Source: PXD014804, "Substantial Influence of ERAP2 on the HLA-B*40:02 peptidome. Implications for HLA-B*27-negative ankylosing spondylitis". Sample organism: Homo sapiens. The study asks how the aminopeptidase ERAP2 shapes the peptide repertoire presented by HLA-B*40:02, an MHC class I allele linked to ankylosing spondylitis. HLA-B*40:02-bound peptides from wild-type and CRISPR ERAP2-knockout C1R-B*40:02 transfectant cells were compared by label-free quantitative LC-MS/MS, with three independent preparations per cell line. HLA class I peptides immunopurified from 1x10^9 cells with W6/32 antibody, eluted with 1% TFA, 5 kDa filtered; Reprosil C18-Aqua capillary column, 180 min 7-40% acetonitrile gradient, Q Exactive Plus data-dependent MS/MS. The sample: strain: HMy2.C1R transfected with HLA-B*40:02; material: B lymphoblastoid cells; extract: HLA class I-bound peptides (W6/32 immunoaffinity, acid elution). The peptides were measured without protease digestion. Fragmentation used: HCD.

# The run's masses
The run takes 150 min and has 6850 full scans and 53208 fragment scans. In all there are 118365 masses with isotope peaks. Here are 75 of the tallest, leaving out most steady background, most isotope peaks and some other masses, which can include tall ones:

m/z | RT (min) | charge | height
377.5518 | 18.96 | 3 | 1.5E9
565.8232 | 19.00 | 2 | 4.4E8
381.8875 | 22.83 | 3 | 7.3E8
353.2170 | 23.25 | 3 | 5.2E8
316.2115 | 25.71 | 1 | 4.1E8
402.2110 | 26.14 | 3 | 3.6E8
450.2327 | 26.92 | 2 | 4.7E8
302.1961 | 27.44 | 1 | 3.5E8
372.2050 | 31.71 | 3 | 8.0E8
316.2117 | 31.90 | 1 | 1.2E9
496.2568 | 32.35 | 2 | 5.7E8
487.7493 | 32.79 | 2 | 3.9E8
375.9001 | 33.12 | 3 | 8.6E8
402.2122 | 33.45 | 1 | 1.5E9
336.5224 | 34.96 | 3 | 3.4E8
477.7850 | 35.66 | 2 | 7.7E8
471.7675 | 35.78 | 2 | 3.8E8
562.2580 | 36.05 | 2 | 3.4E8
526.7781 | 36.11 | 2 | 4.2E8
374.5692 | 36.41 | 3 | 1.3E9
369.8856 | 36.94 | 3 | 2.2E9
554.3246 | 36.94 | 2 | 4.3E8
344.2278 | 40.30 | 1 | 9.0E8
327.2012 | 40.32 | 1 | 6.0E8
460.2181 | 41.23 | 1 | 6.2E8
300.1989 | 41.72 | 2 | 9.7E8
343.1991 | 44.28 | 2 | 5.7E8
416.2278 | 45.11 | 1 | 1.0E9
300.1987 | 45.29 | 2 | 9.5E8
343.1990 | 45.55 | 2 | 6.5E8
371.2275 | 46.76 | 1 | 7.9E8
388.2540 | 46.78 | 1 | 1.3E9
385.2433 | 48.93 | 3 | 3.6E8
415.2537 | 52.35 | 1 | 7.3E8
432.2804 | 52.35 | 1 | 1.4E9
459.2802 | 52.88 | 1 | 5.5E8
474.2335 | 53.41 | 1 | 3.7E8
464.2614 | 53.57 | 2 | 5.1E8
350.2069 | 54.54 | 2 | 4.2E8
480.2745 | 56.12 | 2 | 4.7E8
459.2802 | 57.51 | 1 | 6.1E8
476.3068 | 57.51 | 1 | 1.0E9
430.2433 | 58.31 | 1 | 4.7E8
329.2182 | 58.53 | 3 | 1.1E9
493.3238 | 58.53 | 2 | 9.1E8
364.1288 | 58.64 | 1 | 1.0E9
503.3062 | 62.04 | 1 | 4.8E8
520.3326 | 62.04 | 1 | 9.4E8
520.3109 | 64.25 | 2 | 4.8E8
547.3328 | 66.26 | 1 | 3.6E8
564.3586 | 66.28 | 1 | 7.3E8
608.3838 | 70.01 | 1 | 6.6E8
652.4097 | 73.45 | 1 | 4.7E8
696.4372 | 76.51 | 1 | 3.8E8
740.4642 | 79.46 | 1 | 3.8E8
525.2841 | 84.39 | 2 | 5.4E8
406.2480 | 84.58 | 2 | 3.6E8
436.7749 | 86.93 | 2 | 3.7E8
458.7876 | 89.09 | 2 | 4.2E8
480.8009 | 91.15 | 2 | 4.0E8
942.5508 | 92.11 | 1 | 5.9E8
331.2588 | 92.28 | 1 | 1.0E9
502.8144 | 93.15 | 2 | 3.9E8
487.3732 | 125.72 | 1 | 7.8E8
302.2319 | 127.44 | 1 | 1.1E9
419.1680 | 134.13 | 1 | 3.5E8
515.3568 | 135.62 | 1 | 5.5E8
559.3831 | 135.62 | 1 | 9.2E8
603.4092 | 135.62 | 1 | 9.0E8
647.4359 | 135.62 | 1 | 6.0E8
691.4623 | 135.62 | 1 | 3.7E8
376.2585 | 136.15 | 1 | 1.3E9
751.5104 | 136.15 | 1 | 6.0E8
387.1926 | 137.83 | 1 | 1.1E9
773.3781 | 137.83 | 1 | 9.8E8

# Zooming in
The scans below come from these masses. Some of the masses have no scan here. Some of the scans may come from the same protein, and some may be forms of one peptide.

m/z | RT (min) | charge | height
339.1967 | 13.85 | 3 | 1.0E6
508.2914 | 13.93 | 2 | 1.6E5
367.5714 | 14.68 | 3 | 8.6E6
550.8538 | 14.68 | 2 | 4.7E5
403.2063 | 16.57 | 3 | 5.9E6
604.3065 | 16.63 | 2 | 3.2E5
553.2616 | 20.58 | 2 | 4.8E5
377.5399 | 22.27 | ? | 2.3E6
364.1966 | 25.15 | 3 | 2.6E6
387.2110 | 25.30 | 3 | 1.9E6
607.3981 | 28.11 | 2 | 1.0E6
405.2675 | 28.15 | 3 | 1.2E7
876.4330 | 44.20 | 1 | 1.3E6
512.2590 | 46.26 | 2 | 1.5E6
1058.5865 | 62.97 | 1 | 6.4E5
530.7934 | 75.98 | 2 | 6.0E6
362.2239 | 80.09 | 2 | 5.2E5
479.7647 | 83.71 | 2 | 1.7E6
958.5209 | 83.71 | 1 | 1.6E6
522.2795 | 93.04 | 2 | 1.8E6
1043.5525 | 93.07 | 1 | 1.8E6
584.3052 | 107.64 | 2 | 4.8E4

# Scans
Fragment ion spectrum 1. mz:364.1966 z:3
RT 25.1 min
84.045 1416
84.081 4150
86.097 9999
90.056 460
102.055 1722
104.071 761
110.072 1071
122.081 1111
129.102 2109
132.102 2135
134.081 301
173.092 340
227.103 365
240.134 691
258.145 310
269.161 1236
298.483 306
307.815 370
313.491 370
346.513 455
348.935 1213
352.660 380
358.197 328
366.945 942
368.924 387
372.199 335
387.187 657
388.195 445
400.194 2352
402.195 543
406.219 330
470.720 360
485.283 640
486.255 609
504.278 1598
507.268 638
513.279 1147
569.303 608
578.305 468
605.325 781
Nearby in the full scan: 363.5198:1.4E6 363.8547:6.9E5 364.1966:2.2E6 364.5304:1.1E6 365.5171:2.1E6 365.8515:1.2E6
Candidate peptides:
1. KESIEWVSI | medium, 70%
2. STRLEGDLSL | very low, 10%
3. KEEVTTREV | very low, 5%
4. none of these | very low, 15%
More than one peptide fits the precursor and some of the fragments.
Assignments, taking the likeliest candidate:
84.045 1416 (immonium E-H2O)
84.081 4150 (immonium K-NH3)
86.097 9999 (immonium L/I)
90.056 460 (none)
102.055 1722 (immonium E)
104.071 761 (none)
110.072 1071 (none)
122.081 1111 (none)
129.102 2109 (none)
132.102 2135 (y1)
134.081 301 (none)
173.092 340 (b3^2+)
227.103 365 (none)
240.134 691 (b2-H2O)
258.145 310 (b2)
269.161 1236 (none)
298.483 306 (none)
307.815 370 (none)
313.491 370 (none)
346.513 455 (none)
348.935 1213 (none)
352.660 380 (none)
358.197 328 (p-H2O^3+)
366.945 942 (none)
368.924 387 (none)
372.199 335 (none)
387.187 657 (b6^2+)
388.195 445 (none)
400.194 2352 (none)
402.195 543 (none)
406.219 330 (none)
470.720 360 (none)
485.283 640 (none)
486.255 609 (none)
504.278 1598 (y4)
507.268 638 (none)
513.279 1147 (none)
569.303 608 (b5-H2O)
578.305 468 (none)
605.325 781 (none)

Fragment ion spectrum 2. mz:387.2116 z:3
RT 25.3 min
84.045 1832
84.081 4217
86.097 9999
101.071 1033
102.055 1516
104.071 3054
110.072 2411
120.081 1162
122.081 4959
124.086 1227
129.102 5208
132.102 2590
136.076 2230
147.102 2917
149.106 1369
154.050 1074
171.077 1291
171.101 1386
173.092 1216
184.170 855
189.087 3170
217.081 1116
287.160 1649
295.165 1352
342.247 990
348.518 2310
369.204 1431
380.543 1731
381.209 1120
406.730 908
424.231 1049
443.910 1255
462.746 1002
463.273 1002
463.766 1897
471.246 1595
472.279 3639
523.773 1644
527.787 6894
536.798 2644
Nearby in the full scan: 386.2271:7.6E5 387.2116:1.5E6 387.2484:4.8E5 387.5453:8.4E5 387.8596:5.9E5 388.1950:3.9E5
Candidate peptides:
1. SEQVRKHYL | high, 99%
Assignments:
84.045 1832 (immonium E-H2O)
84.081 4217 (immonium K-NH3)
86.097 9999 (immonium L/I)
101.071 1033 (immonium Q)
102.055 1516 (immonium E)
104.071 3054 (none)
110.072 2411 (immonium H)
120.081 1162 (none)
122.081 4959 (none)
124.086 1227 (none)
129.102 5208 (none)
132.102 2590 (y1)
136.076 2230 (immonium Y)
147.102 2917 (none)
149.106 1369 (none)
154.050 1074 (none)
171.077 1291 (none)
171.101 1386 (none)
173.092 1216 (none)
184.170 855 (none)
189.087 3170 (a2)
217.081 1116 (b2)
287.160 1649 (none)
295.165 1352 (y2)
342.247 990 (none)
348.518 2310 (none)
369.204 1431 (none)
380.543 1731 (none)
381.209 1120 (p-H2O^3+)
406.730 908 (none)
424.231 1049 (b7-H2O^2+)
443.910 1255 (none)
462.746 1002 (none)
463.273 1002 (none)
463.766 1897 (y7-NH3^2+)
471.246 1595 (none)
472.279 3639 (y7^2+)
523.773 1644 (none)
527.787 6894 (none)
536.798 2644 (y8^2+)

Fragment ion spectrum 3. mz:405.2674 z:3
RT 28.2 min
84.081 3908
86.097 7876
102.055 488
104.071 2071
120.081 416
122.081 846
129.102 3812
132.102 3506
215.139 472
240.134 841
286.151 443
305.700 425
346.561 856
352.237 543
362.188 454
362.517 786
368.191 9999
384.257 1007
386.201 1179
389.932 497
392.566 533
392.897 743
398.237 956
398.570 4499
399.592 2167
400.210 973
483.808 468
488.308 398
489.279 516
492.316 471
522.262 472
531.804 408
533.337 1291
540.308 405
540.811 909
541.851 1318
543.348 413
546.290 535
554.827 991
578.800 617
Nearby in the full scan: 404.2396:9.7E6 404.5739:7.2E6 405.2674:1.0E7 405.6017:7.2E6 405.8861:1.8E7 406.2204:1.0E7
Candidate peptides:
1. KEKKLVKEVI | fairly high, 90%
Assignments:
84.081 3908 (immonium K-NH3)
86.097 7876 (immonium L/I)
102.055 488 (immonium E)
104.071 2071 (none)
120.081 416 (none)
122.081 846 (none)
129.102 3812 (none)
132.102 3506 (y1)
215.139 472 (none)
240.134 841 (b2-H2O)
286.151 443 (none)
305.700 425 (b5-NH3^2+)
346.561 856 (none)
352.237 543 (none)
362.188 454 (none)
362.517 786 (none)
368.191 9999 (none)
384.257 1007 (none)
386.201 1179 (none)
389.932 497 (none)
392.566 533 (none)
392.897 743 (none)
398.237 956 (none)
398.570 4499 (none)
399.592 2167 (p-NH3^3+)
400.210 973 (none)
483.808 468 (b8-NH3^2+)
488.308 398 (y4)
489.279 516 (none)
492.316 471 (b8^2+)
522.262 472 (none)
531.804 408 (none)
533.337 1291 (b9-NH3^2+)
540.308 405 (none)
540.811 909 (none)
541.851 1318 (b9^2+)
543.348 413 (y9^2+)
546.290 535 (none)
554.827 991 (none)
578.800 617 (none)

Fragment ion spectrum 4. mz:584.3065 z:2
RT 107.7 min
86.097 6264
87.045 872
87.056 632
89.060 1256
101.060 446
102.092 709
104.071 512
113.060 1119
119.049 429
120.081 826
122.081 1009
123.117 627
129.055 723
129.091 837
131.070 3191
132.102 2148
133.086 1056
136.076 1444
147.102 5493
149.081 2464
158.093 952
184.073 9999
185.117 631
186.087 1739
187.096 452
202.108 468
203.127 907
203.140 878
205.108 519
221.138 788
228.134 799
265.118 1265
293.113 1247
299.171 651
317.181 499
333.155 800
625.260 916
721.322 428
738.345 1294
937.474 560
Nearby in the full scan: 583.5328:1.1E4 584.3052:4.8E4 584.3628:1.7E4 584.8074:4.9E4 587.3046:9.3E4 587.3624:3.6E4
Candidate peptides:
1. YEFGQIINAL | high, 99%
Assignments:
86.097 6264 (immonium L/I)
87.045 872 (none)
87.056 632 (immonium N)
89.060 1256 (none)
101.060 446 (none)
102.092 709 (none)
104.071 512 (none)
113.060 1119 (none)
119.049 429 (none)
120.081 826 (immonium F)
122.081 1009 (none)
123.117 627 (none)
129.055 723 (none)
129.091 837 (none)
131.070 3191 (none)
132.102 2148 (y1)
133.086 1056 (none)
136.076 1444 (immonium Y)
147.102 5493 (none)
149.081 2464 (none)
158.093 952 (none)
184.073 9999 (none)
185.117 631 (none)
186.087 1739 (none)
187.096 452 (none)
202.108 468 (none)
203.127 907 (none)
203.140 878 (y2)
205.108 519 (none)
221.138 788 (none)
228.134 799 (none)
265.118 1265 (a2)
293.113 1247 (b2)
299.171 651 (y3-H2O)
317.181 499 (y3)
333.155 800 (int FGQ)
625.260 916 (b5)
721.322 428 (b6-NH3)
738.345 1294 (b6)
937.474 560 (none)

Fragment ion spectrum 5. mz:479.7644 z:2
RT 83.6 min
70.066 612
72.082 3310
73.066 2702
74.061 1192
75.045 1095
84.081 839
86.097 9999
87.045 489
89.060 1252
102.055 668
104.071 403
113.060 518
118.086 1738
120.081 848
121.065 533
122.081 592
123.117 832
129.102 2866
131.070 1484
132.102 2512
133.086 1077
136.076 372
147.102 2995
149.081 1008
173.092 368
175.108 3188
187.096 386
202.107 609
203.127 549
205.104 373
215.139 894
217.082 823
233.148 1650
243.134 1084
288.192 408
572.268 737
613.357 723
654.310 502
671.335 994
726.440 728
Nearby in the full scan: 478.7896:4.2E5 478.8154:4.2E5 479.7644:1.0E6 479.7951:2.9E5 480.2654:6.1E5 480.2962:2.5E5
Candidate peptides:
1. SEIQNVLGV | high, 99%
Assignments:
70.066 612 (none)
72.082 3310 (immonium V)
73.066 2702 (none)
74.061 1192 (none)
75.045 1095 (none)
84.081 839 (none)
86.097 9999 (immonium L/I)
87.045 489 (none)
89.060 1252 (none)
102.055 668 (immonium E)
104.071 403 (none)
113.060 518 (none)
118.086 1738 (y1)
120.081 848 (none)
121.065 533 (none)
122.081 592 (none)
123.117 832 (none)
129.102 2866 (none)
131.070 1484 (none)
132.102 2512 (none)
133.086 1077 (none)
136.076 372 (none)
147.102 2995 (none)
149.081 1008 (none)
173.092 368 (none)
175.108 3188 (y2)
187.096 386 (none)
202.107 609 (none)
203.127 549 (none)
205.104 373 (none)
215.139 894 (int EI-CO)
217.082 823 (b2)
233.148 1650 (none)
243.134 1084 (int EI)
288.192 408 (y3)
572.268 737 (b5)
613.357 723 (none)
654.310 502 (b6-NH3)
671.335 994 (b6)
726.440 728 (none)

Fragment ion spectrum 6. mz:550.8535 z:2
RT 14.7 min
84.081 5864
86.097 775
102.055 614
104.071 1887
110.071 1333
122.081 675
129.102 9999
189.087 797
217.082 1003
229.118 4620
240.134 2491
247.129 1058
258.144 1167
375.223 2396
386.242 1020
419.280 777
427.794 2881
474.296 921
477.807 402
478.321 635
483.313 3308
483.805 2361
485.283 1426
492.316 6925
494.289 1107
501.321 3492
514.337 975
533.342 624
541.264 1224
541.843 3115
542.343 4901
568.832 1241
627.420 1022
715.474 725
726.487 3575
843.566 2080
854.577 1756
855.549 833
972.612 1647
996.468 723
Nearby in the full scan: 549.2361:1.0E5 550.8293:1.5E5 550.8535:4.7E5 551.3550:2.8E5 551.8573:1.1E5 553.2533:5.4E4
Candidate peptides:
1. KEKKLVKEV | high, 99%
Assignments:
84.081 5864 (immonium K-NH3)
86.097 775 (immonium L/I)
102.055 614 (immonium E)
104.071 1887 (none)
110.071 1333 (none)
122.081 675 (none)
129.102 9999 (none)
189.087 797 (none)
217.082 1003 (none)
229.118 4620 (y2-H2O)
240.134 2491 (b2-H2O)
247.129 1058 (y2)
258.144 1167 (b2)
375.223 2396 (y3)
386.242 1020 (b3)
419.280 777 (b7-NH3^2+)
427.794 2881 (b7^2+)
474.296 921 (y4)
477.807 402 (y8-H2O^2+)
478.321 635 (none)
483.313 3308 (b8-H2O^2+)
483.805 2361 (b8-NH3^2+)
485.283 1426 (none)
492.316 6925 (b8^2+)
494.289 1107 (none)
501.321 3492 (none)
514.337 975 (b4)
533.342 624 (none)
541.264 1224 (none)
541.843 3115 (p-H2O^2+)
542.343 4901 (p-NH3^2+)
568.832 1241 (none)
627.420 1022 (b5)
715.474 725 (y6)
726.487 3575 (b6)
843.566 2080 (y7)
854.577 1756 (b7)
855.549 833 (none)
972.612 1647 (y8)
996.468 723 (none)

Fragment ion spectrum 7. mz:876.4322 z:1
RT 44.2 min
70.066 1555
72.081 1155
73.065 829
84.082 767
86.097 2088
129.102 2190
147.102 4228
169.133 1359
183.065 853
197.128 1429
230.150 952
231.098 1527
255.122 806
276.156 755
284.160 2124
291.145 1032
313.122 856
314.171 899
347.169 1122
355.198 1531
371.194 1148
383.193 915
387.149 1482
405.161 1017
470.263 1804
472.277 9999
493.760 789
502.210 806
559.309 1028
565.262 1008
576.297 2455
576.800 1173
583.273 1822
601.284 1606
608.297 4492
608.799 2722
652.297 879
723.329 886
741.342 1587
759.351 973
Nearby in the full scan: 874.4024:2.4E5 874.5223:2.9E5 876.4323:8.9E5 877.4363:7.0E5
Candidate peptides:
1. TESSPVSAV | high, 99%
Assignments:
70.066 1555 (immonium P)
72.081 1155 (immonium V)
73.065 829 (none)
84.082 767 (none)
86.097 2088 (none)
129.102 2190 (none)
147.102 4228 (none)
169.133 1359 (none)
183.065 853 (none)
197.128 1429 (none)
230.150 952 (none)
231.098 1527 (b2)
255.122 806 (none)
276.156 755 (y3)
284.160 2124 (int SPV)
291.145 1032 (none)
313.122 856 (none)
314.171 899 (none)
347.169 1122 (none)
355.198 1531 (int PVSA)
371.194 1148 (int SSPV)
383.193 915 (none)
387.149 1482 (b4-H2O)
405.161 1017 (b4)
470.263 1804 (none)
472.277 9999 (y5)
493.760 789 (none)
502.210 806 (b5)
559.309 1028 (y6)
565.262 1008 (none)
576.297 2455 (none)
576.800 1173 (none)
583.273 1822 (b6-H2O)
601.284 1606 (b6)
608.297 4492 (none)
608.799 2722 (none)
652.297 879 (none)
723.329 886 (none)
741.342 1587 (b8-H2O)
759.351 973 (b8)

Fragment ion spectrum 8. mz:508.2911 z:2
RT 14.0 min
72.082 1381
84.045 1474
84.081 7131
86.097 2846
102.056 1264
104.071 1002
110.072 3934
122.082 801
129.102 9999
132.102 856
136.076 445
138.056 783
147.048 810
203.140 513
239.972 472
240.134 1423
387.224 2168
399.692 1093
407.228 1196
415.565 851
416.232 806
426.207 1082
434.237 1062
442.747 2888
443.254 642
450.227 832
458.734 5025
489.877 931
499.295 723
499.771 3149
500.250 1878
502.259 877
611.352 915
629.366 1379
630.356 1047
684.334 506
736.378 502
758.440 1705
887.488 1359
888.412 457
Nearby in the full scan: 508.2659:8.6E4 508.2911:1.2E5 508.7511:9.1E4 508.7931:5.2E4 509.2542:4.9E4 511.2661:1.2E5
Candidate peptides:
1. KEKKDPSAL | high, 99%
Assignments:
72.082 1381 (none)
84.045 1474 (immonium E-H2O)
84.081 7131 (immonium K-NH3)
86.097 2846 (immonium L/I)
102.056 1264 (immonium E)
104.071 1002 (none)
110.072 3934 (none)
122.082 801 (none)
129.102 9999 (none)
132.102 856 (y1)
136.076 445 (none)
138.056 783 (none)
147.048 810 (none)
203.140 513 (y2)
239.972 472 (none)
240.134 1423 (b2-H2O)
387.224 2168 (y4)
399.692 1093 (none)
407.228 1196 (b7^2+)
415.565 851 (none)
416.232 806 (none)
426.207 1082 (none)
434.237 1062 (b8-NH3^2+)
442.747 2888 (b8^2+)
443.254 642 (none)
450.227 832 (none)
458.734 5025 (none)
489.877 931 (none)
499.295 723 (p-H2O^2+)
499.771 3149 (none)
500.250 1878 (none)
502.259 877 (y5)
611.352 915 (b5-H2O)
629.366 1379 (b5)
630.356 1047 (y6)
684.334 506 (none)
736.378 502 (none)
758.440 1705 (y7)
887.488 1359 (y8)
888.412 457 (none)

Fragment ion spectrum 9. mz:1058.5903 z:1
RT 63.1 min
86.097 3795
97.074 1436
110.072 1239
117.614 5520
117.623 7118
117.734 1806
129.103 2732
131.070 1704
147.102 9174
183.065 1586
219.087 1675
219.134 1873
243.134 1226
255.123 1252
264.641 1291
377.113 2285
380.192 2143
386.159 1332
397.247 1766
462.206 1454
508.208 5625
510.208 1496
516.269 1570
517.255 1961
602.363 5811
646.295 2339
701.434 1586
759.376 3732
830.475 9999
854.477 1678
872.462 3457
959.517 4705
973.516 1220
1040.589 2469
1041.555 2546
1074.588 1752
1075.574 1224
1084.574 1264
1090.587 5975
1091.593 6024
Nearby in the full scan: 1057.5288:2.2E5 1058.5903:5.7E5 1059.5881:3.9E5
Candidate peptides:
1. VELDLQRSV | fairly high, 85%
2. VEERNLLSV | very low, 5%
More than one peptide fits the precursor and some of the fragments.
Assignments, taking the likeliest candidate:
86.097 3795 (immonium L/I)
97.074 1436 (none)
110.072 1239 (none)
117.614 5520 (none)
117.623 7118 (none)
117.734 1806 (none)
129.103 2732 (none)
131.070 1704 (none)
147.102 9174 (none)
183.065 1586 (none)
219.087 1675 (none)
219.134 1873 (none)
243.134 1226 (none)
255.123 1252 (none)
264.641 1291 (none)
377.113 2285 (none)
380.192 2143 (none)
386.159 1332 (none)
397.247 1766 (none)
462.206 1454 (none)
508.208 5625 (none)
510.208 1496 (none)
516.269 1570 (none)
517.255 1961 (none)
602.363 5811 (y5)
646.295 2339 (none)
701.434 1586 (none)
759.376 3732 (none)
830.475 9999 (y7)
854.477 1678 (b7)
872.462 3457 (none)
959.517 4705 (y8)
973.516 1220 (none)
1040.589 2469 (p-H2O)
1041.555 2546 (p-NH3)
1074.588 1752 (none)
1075.574 1224 (none)
1084.574 1264 (none)
1090.587 5975 (none)
1091.593 6024 (none)

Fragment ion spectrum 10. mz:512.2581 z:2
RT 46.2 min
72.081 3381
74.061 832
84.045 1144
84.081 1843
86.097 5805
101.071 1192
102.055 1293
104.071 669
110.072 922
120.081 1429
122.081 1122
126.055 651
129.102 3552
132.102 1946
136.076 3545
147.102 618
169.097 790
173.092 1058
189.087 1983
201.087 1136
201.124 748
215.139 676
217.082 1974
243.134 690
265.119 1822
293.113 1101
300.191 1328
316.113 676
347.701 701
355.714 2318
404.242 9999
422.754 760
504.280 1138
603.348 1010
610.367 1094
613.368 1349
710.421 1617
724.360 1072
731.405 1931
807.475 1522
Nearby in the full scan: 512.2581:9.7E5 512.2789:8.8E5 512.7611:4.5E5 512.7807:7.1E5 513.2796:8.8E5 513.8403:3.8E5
Candidate peptides:
1. YEQVSERL | high, 99%
Assignments:
72.081 3381 (immonium V)
74.061 832 (none)
84.045 1144 (immonium E-H2O)
84.081 1843 (none)
86.097 5805 (immonium L/I)
101.071 1192 (immonium Q)
102.055 1293 (immonium E)
104.071 669 (none)
110.072 922 (none)
120.081 1429 (none)
122.081 1122 (none)
126.055 651 (none)
129.102 3552 (none)
132.102 1946 (y1)
136.076 3545 (immonium Y)
147.102 618 (none)
169.097 790 (none)
173.092 1058 (none)
189.087 1983 (none)
201.087 1136 (none)
201.124 748 (none)
215.139 676 (none)
217.082 1974 (none)
243.134 690 (none)
265.119 1822 (a2)
293.113 1101 (b2)
300.191 1328 (none)
316.113 676 (none)
347.701 701 (none)
355.714 2318 (none)
404.242 9999 (none)
422.754 760 (none)
504.280 1138 (y4)
603.348 1010 (y5)
610.367 1094 (none)
613.368 1349 (none)
710.421 1617 (none)
724.360 1072 (none)
731.405 1931 (y6)
807.475 1522 (none)

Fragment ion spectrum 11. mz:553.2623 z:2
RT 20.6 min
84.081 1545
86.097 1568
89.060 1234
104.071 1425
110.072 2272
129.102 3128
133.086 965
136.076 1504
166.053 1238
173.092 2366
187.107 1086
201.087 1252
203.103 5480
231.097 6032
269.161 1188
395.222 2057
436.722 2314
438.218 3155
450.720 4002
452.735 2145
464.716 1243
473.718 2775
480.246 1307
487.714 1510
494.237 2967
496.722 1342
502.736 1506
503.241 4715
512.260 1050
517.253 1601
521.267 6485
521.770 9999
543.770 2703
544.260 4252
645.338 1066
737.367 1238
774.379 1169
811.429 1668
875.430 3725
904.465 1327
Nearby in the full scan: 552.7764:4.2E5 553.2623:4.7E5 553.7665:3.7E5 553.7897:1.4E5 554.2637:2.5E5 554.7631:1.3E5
Candidate peptides:
1. TETEKM[Oxidation]THL | high, 99%
Assignments:
84.081 1545 (immonium K-NH3)
86.097 1568 (immonium L/I)
89.060 1234 (none)
104.071 1425 (none)
110.072 2272 (immonium H)
129.102 3128 (none)
133.086 965 (none)
136.076 1504 (none)
166.053 1238 (none)
173.092 2366 (none)
187.107 1086 (none)
201.087 1252 (none)
203.103 5480 (a2)
231.097 6032 (b2)
269.161 1188 (y2)
395.222 2057 (none)
436.722 2314 (none)
438.218 3155 (y7^2+)
450.720 4002 (none)
452.735 2145 (none)
464.716 1243 (none)
473.718 2775 (none)
480.246 1307 (none)
487.714 1510 (b8^2+)
494.237 2967 (none)
496.722 1342 (none)
502.736 1506 (y8^2+)
503.241 4715 (none)
512.260 1050 (none)
517.253 1601 (none)
521.267 6485 (p-CH4SO^2+)
521.770 9999 (none)
543.770 2703 (none)
544.260 4252 (p-H2O^2+)
645.338 1066 (y5)
737.367 1238 (none)
774.379 1169 (y6)
811.429 1668 (y7-CH4SO)
875.430 3725 (y7)
904.465 1327 (none)

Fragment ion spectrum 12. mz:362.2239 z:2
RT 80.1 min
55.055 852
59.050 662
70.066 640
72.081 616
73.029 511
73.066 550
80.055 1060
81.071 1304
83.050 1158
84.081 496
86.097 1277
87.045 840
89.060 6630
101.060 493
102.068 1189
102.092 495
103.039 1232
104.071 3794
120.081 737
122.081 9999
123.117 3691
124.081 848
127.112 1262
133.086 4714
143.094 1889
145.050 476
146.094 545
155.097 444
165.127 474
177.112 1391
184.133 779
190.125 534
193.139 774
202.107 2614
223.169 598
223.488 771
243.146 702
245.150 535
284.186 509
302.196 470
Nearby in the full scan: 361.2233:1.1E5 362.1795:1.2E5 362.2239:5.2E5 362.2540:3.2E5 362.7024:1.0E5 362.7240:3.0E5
Candidate peptides: unknown

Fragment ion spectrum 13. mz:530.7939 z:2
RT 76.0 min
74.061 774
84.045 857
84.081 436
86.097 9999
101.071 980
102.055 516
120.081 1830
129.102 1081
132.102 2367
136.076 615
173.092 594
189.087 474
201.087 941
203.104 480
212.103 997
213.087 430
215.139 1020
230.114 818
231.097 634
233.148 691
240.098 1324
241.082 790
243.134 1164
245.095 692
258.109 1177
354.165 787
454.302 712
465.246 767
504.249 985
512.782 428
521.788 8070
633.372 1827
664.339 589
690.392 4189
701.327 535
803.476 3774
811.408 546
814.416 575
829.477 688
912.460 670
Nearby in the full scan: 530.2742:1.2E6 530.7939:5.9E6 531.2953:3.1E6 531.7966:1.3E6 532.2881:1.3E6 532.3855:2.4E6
Candidate peptides:
1. QELGPRFTL | high, 99%
Assignments:
74.061 774 (immonium T)
84.045 857 (immonium E-H2O)
84.081 436 (none)
86.097 9999 (immonium L/I)
101.071 980 (a1)
102.055 516 (immonium E)
120.081 1830 (immonium F)
129.102 1081 (none)
132.102 2367 (y1)
136.076 615 (none)
173.092 594 (none)
189.087 474 (none)
201.087 941 (none)
203.104 480 (none)
212.103 997 (none)
213.087 430 (none)
215.139 1020 (y2-H2O)
230.114 818 (a2)
231.097 634 (none)
233.148 691 (y2)
240.098 1324 (b2-H2O)
241.082 790 (b2-NH3)
243.134 1164 (int EL)
245.095 692 (none)
258.109 1177 (b2)
354.165 787 (b3-NH3)
454.302 712 (none)
465.246 767 (b8^2+)
504.249 985 (none)
512.782 428 (none)
521.788 8070 (p-H2O^2+)
633.372 1827 (y5)
664.339 589 (b6-NH3)
690.392 4189 (y6)
701.327 535 (none)
803.476 3774 (y7)
811.408 546 (b7-NH3)
814.416 575 (none)
829.477 688 (none)
912.460 670 (b8-NH3)

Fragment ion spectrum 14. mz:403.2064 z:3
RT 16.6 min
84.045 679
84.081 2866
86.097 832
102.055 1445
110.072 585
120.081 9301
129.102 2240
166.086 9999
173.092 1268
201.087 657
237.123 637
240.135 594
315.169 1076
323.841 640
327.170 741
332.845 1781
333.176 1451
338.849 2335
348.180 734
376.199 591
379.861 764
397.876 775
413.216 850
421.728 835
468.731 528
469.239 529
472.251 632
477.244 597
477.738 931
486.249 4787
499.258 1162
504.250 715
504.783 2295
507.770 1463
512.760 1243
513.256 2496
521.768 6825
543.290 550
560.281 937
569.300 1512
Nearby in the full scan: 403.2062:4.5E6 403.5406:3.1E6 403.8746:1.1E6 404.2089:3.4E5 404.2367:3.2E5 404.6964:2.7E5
Candidate peptides:
1. REKEKGNEAF | fairly high, 90%
Assignments:
84.045 679 (immonium E-H2O)
84.081 2866 (immonium K-NH3)
86.097 832 (none)
102.055 1445 (immonium E)
110.072 585 (none)
120.081 9301 (immonium F)
129.102 2240 (none)
166.086 9999 (y1)
173.092 1268 (int EA-CO)
201.087 657 (int EA)
237.123 637 (y2)
240.135 594 (none)
315.169 1076 (int EKG)
323.841 640 (none)
327.170 741 (none)
332.845 1781 (none)
333.176 1451 (none)
338.849 2335 (none)
348.180 734 (none)
376.199 591 (none)
379.861 764 (none)
397.876 775 (none)
413.216 850 (b7-NH3^2+)
421.728 835 (b7^2+)
468.731 528 (none)
469.239 529 (none)
472.251 632 (none)
477.244 597 (b8-H2O^2+)
477.738 931 (b8-NH3^2+)
486.249 4787 (b8^2+)
499.258 1162 (none)
504.250 715 (none)
504.783 2295 (none)
507.770 1463 (none)
512.760 1243 (b9-H2O^2+)
513.256 2496 (b9-NH3^2+)
521.768 6825 (b9^2+)
543.290 550 (b4)
560.281 937 (none)
569.300 1512 (none)

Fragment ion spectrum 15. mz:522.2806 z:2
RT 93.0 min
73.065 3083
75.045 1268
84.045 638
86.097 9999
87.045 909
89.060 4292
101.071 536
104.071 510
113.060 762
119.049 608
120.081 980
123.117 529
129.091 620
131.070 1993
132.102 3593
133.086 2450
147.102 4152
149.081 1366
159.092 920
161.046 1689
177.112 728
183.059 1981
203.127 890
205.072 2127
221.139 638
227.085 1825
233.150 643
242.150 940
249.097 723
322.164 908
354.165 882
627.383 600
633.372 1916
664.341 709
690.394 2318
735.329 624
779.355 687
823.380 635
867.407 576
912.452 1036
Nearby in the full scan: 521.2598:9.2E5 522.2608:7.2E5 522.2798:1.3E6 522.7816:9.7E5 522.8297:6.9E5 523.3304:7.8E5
Against scan 13, this peptide measures about 17.03 Da lighter. Shared peaks include that scan's y1, y2, y5 and y6.
Candidate peptides:
1. [Gln->pyro-Glu]-QELGPRFTL | high, 99%
Assignments:
73.065 3083 (none)
75.045 1268 (none)
84.045 638 (a1)
86.097 9999 (immonium L/I)
87.045 909 (none)
89.060 4292 (none)
101.071 536 (immonium Q)
104.071 510 (none)
113.060 762 (none)
119.049 608 (none)
120.081 980 (immonium F)
123.117 529 (none)
129.091 620 (none)
131.070 1993 (none)
132.102 3593 (y1)
133.086 2450 (none)
147.102 4152 (none)
149.081 1366 (none)
159.092 920 (none)
161.046 1689 (none)
177.112 728 (none)
183.059 1981 (none)
203.127 890 (none)
205.072 2127 (none)
221.139 638 (none)
227.085 1825 (none)
233.150 643 (y2)
242.150 940 (none)
249.097 723 (none)
322.164 908 (none)
354.165 882 (b3)
627.383 600 (none)
633.372 1916 (y5)
664.341 709 (b6)
690.394 2318 (y6)
735.329 624 (none)
779.355 687 (none)
823.380 635 (none)
867.407 576 (none)
912.452 1036 (b8)

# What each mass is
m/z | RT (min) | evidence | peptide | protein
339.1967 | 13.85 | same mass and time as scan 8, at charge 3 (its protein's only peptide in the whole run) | KEKKDPSAL | FCF1 (rests on one peptide)
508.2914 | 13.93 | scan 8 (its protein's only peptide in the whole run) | KEKKDPSAL | FCF1 (rests on one peptide)
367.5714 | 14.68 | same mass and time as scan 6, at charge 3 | KEKKLVKEV | ETFB
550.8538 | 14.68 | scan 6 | KEKKLVKEV | ETFB
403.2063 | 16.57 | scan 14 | REKEKGNEAF | SPAG1
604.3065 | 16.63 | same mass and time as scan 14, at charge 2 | REKEKGNEAF | SPAG1
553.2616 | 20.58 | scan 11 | TETEKM[Oxidation]THL | PSME4
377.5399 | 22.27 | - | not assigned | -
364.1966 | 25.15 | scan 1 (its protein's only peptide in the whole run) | KESIEWVSI (uncertain) | MYH15, if the peptide is right (rests on one peptide)
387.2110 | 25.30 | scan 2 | SEQVRKHYL | NUDT22
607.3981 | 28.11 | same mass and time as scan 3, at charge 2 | KEKKLVKEVI | ETFB
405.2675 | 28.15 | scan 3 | KEKKLVKEVI | ETFB
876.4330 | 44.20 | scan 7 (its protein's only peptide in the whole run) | TESSPVSAV | ZNF460 (rests on one peptide)
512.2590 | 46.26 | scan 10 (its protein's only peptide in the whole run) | YEQVSERL | TEP1 (rests on one peptide)
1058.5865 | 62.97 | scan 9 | VELDLQRSV | PIK3R6
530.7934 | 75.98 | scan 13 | QELGPRFTL | RPF1
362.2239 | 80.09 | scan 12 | not assigned | -
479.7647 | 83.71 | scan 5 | SEIQNVLGV | SGO2
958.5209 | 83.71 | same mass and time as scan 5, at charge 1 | SEIQNVLGV | SGO2
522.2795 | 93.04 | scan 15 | [Gln->pyro-Glu]-QELGPRFTL | RPF1
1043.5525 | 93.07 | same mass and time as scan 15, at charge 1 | [Gln->pyro-Glu]-QELGPRFTL | RPF1
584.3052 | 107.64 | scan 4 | YEFGQIINAL | SPAG1

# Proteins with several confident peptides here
- Scans 3 and 6: 2 peptides of Electron transfer flavoprotein subunit beta (ETFB, P38117). These scans cover residues 53-62 of its 255 residues.
- Scans 4 and 14: 2 peptides of Sperm-associated antigen 1 (SPAG1, Q07617). These scans cover residues 211-220 and 807-816 of its 926 residues.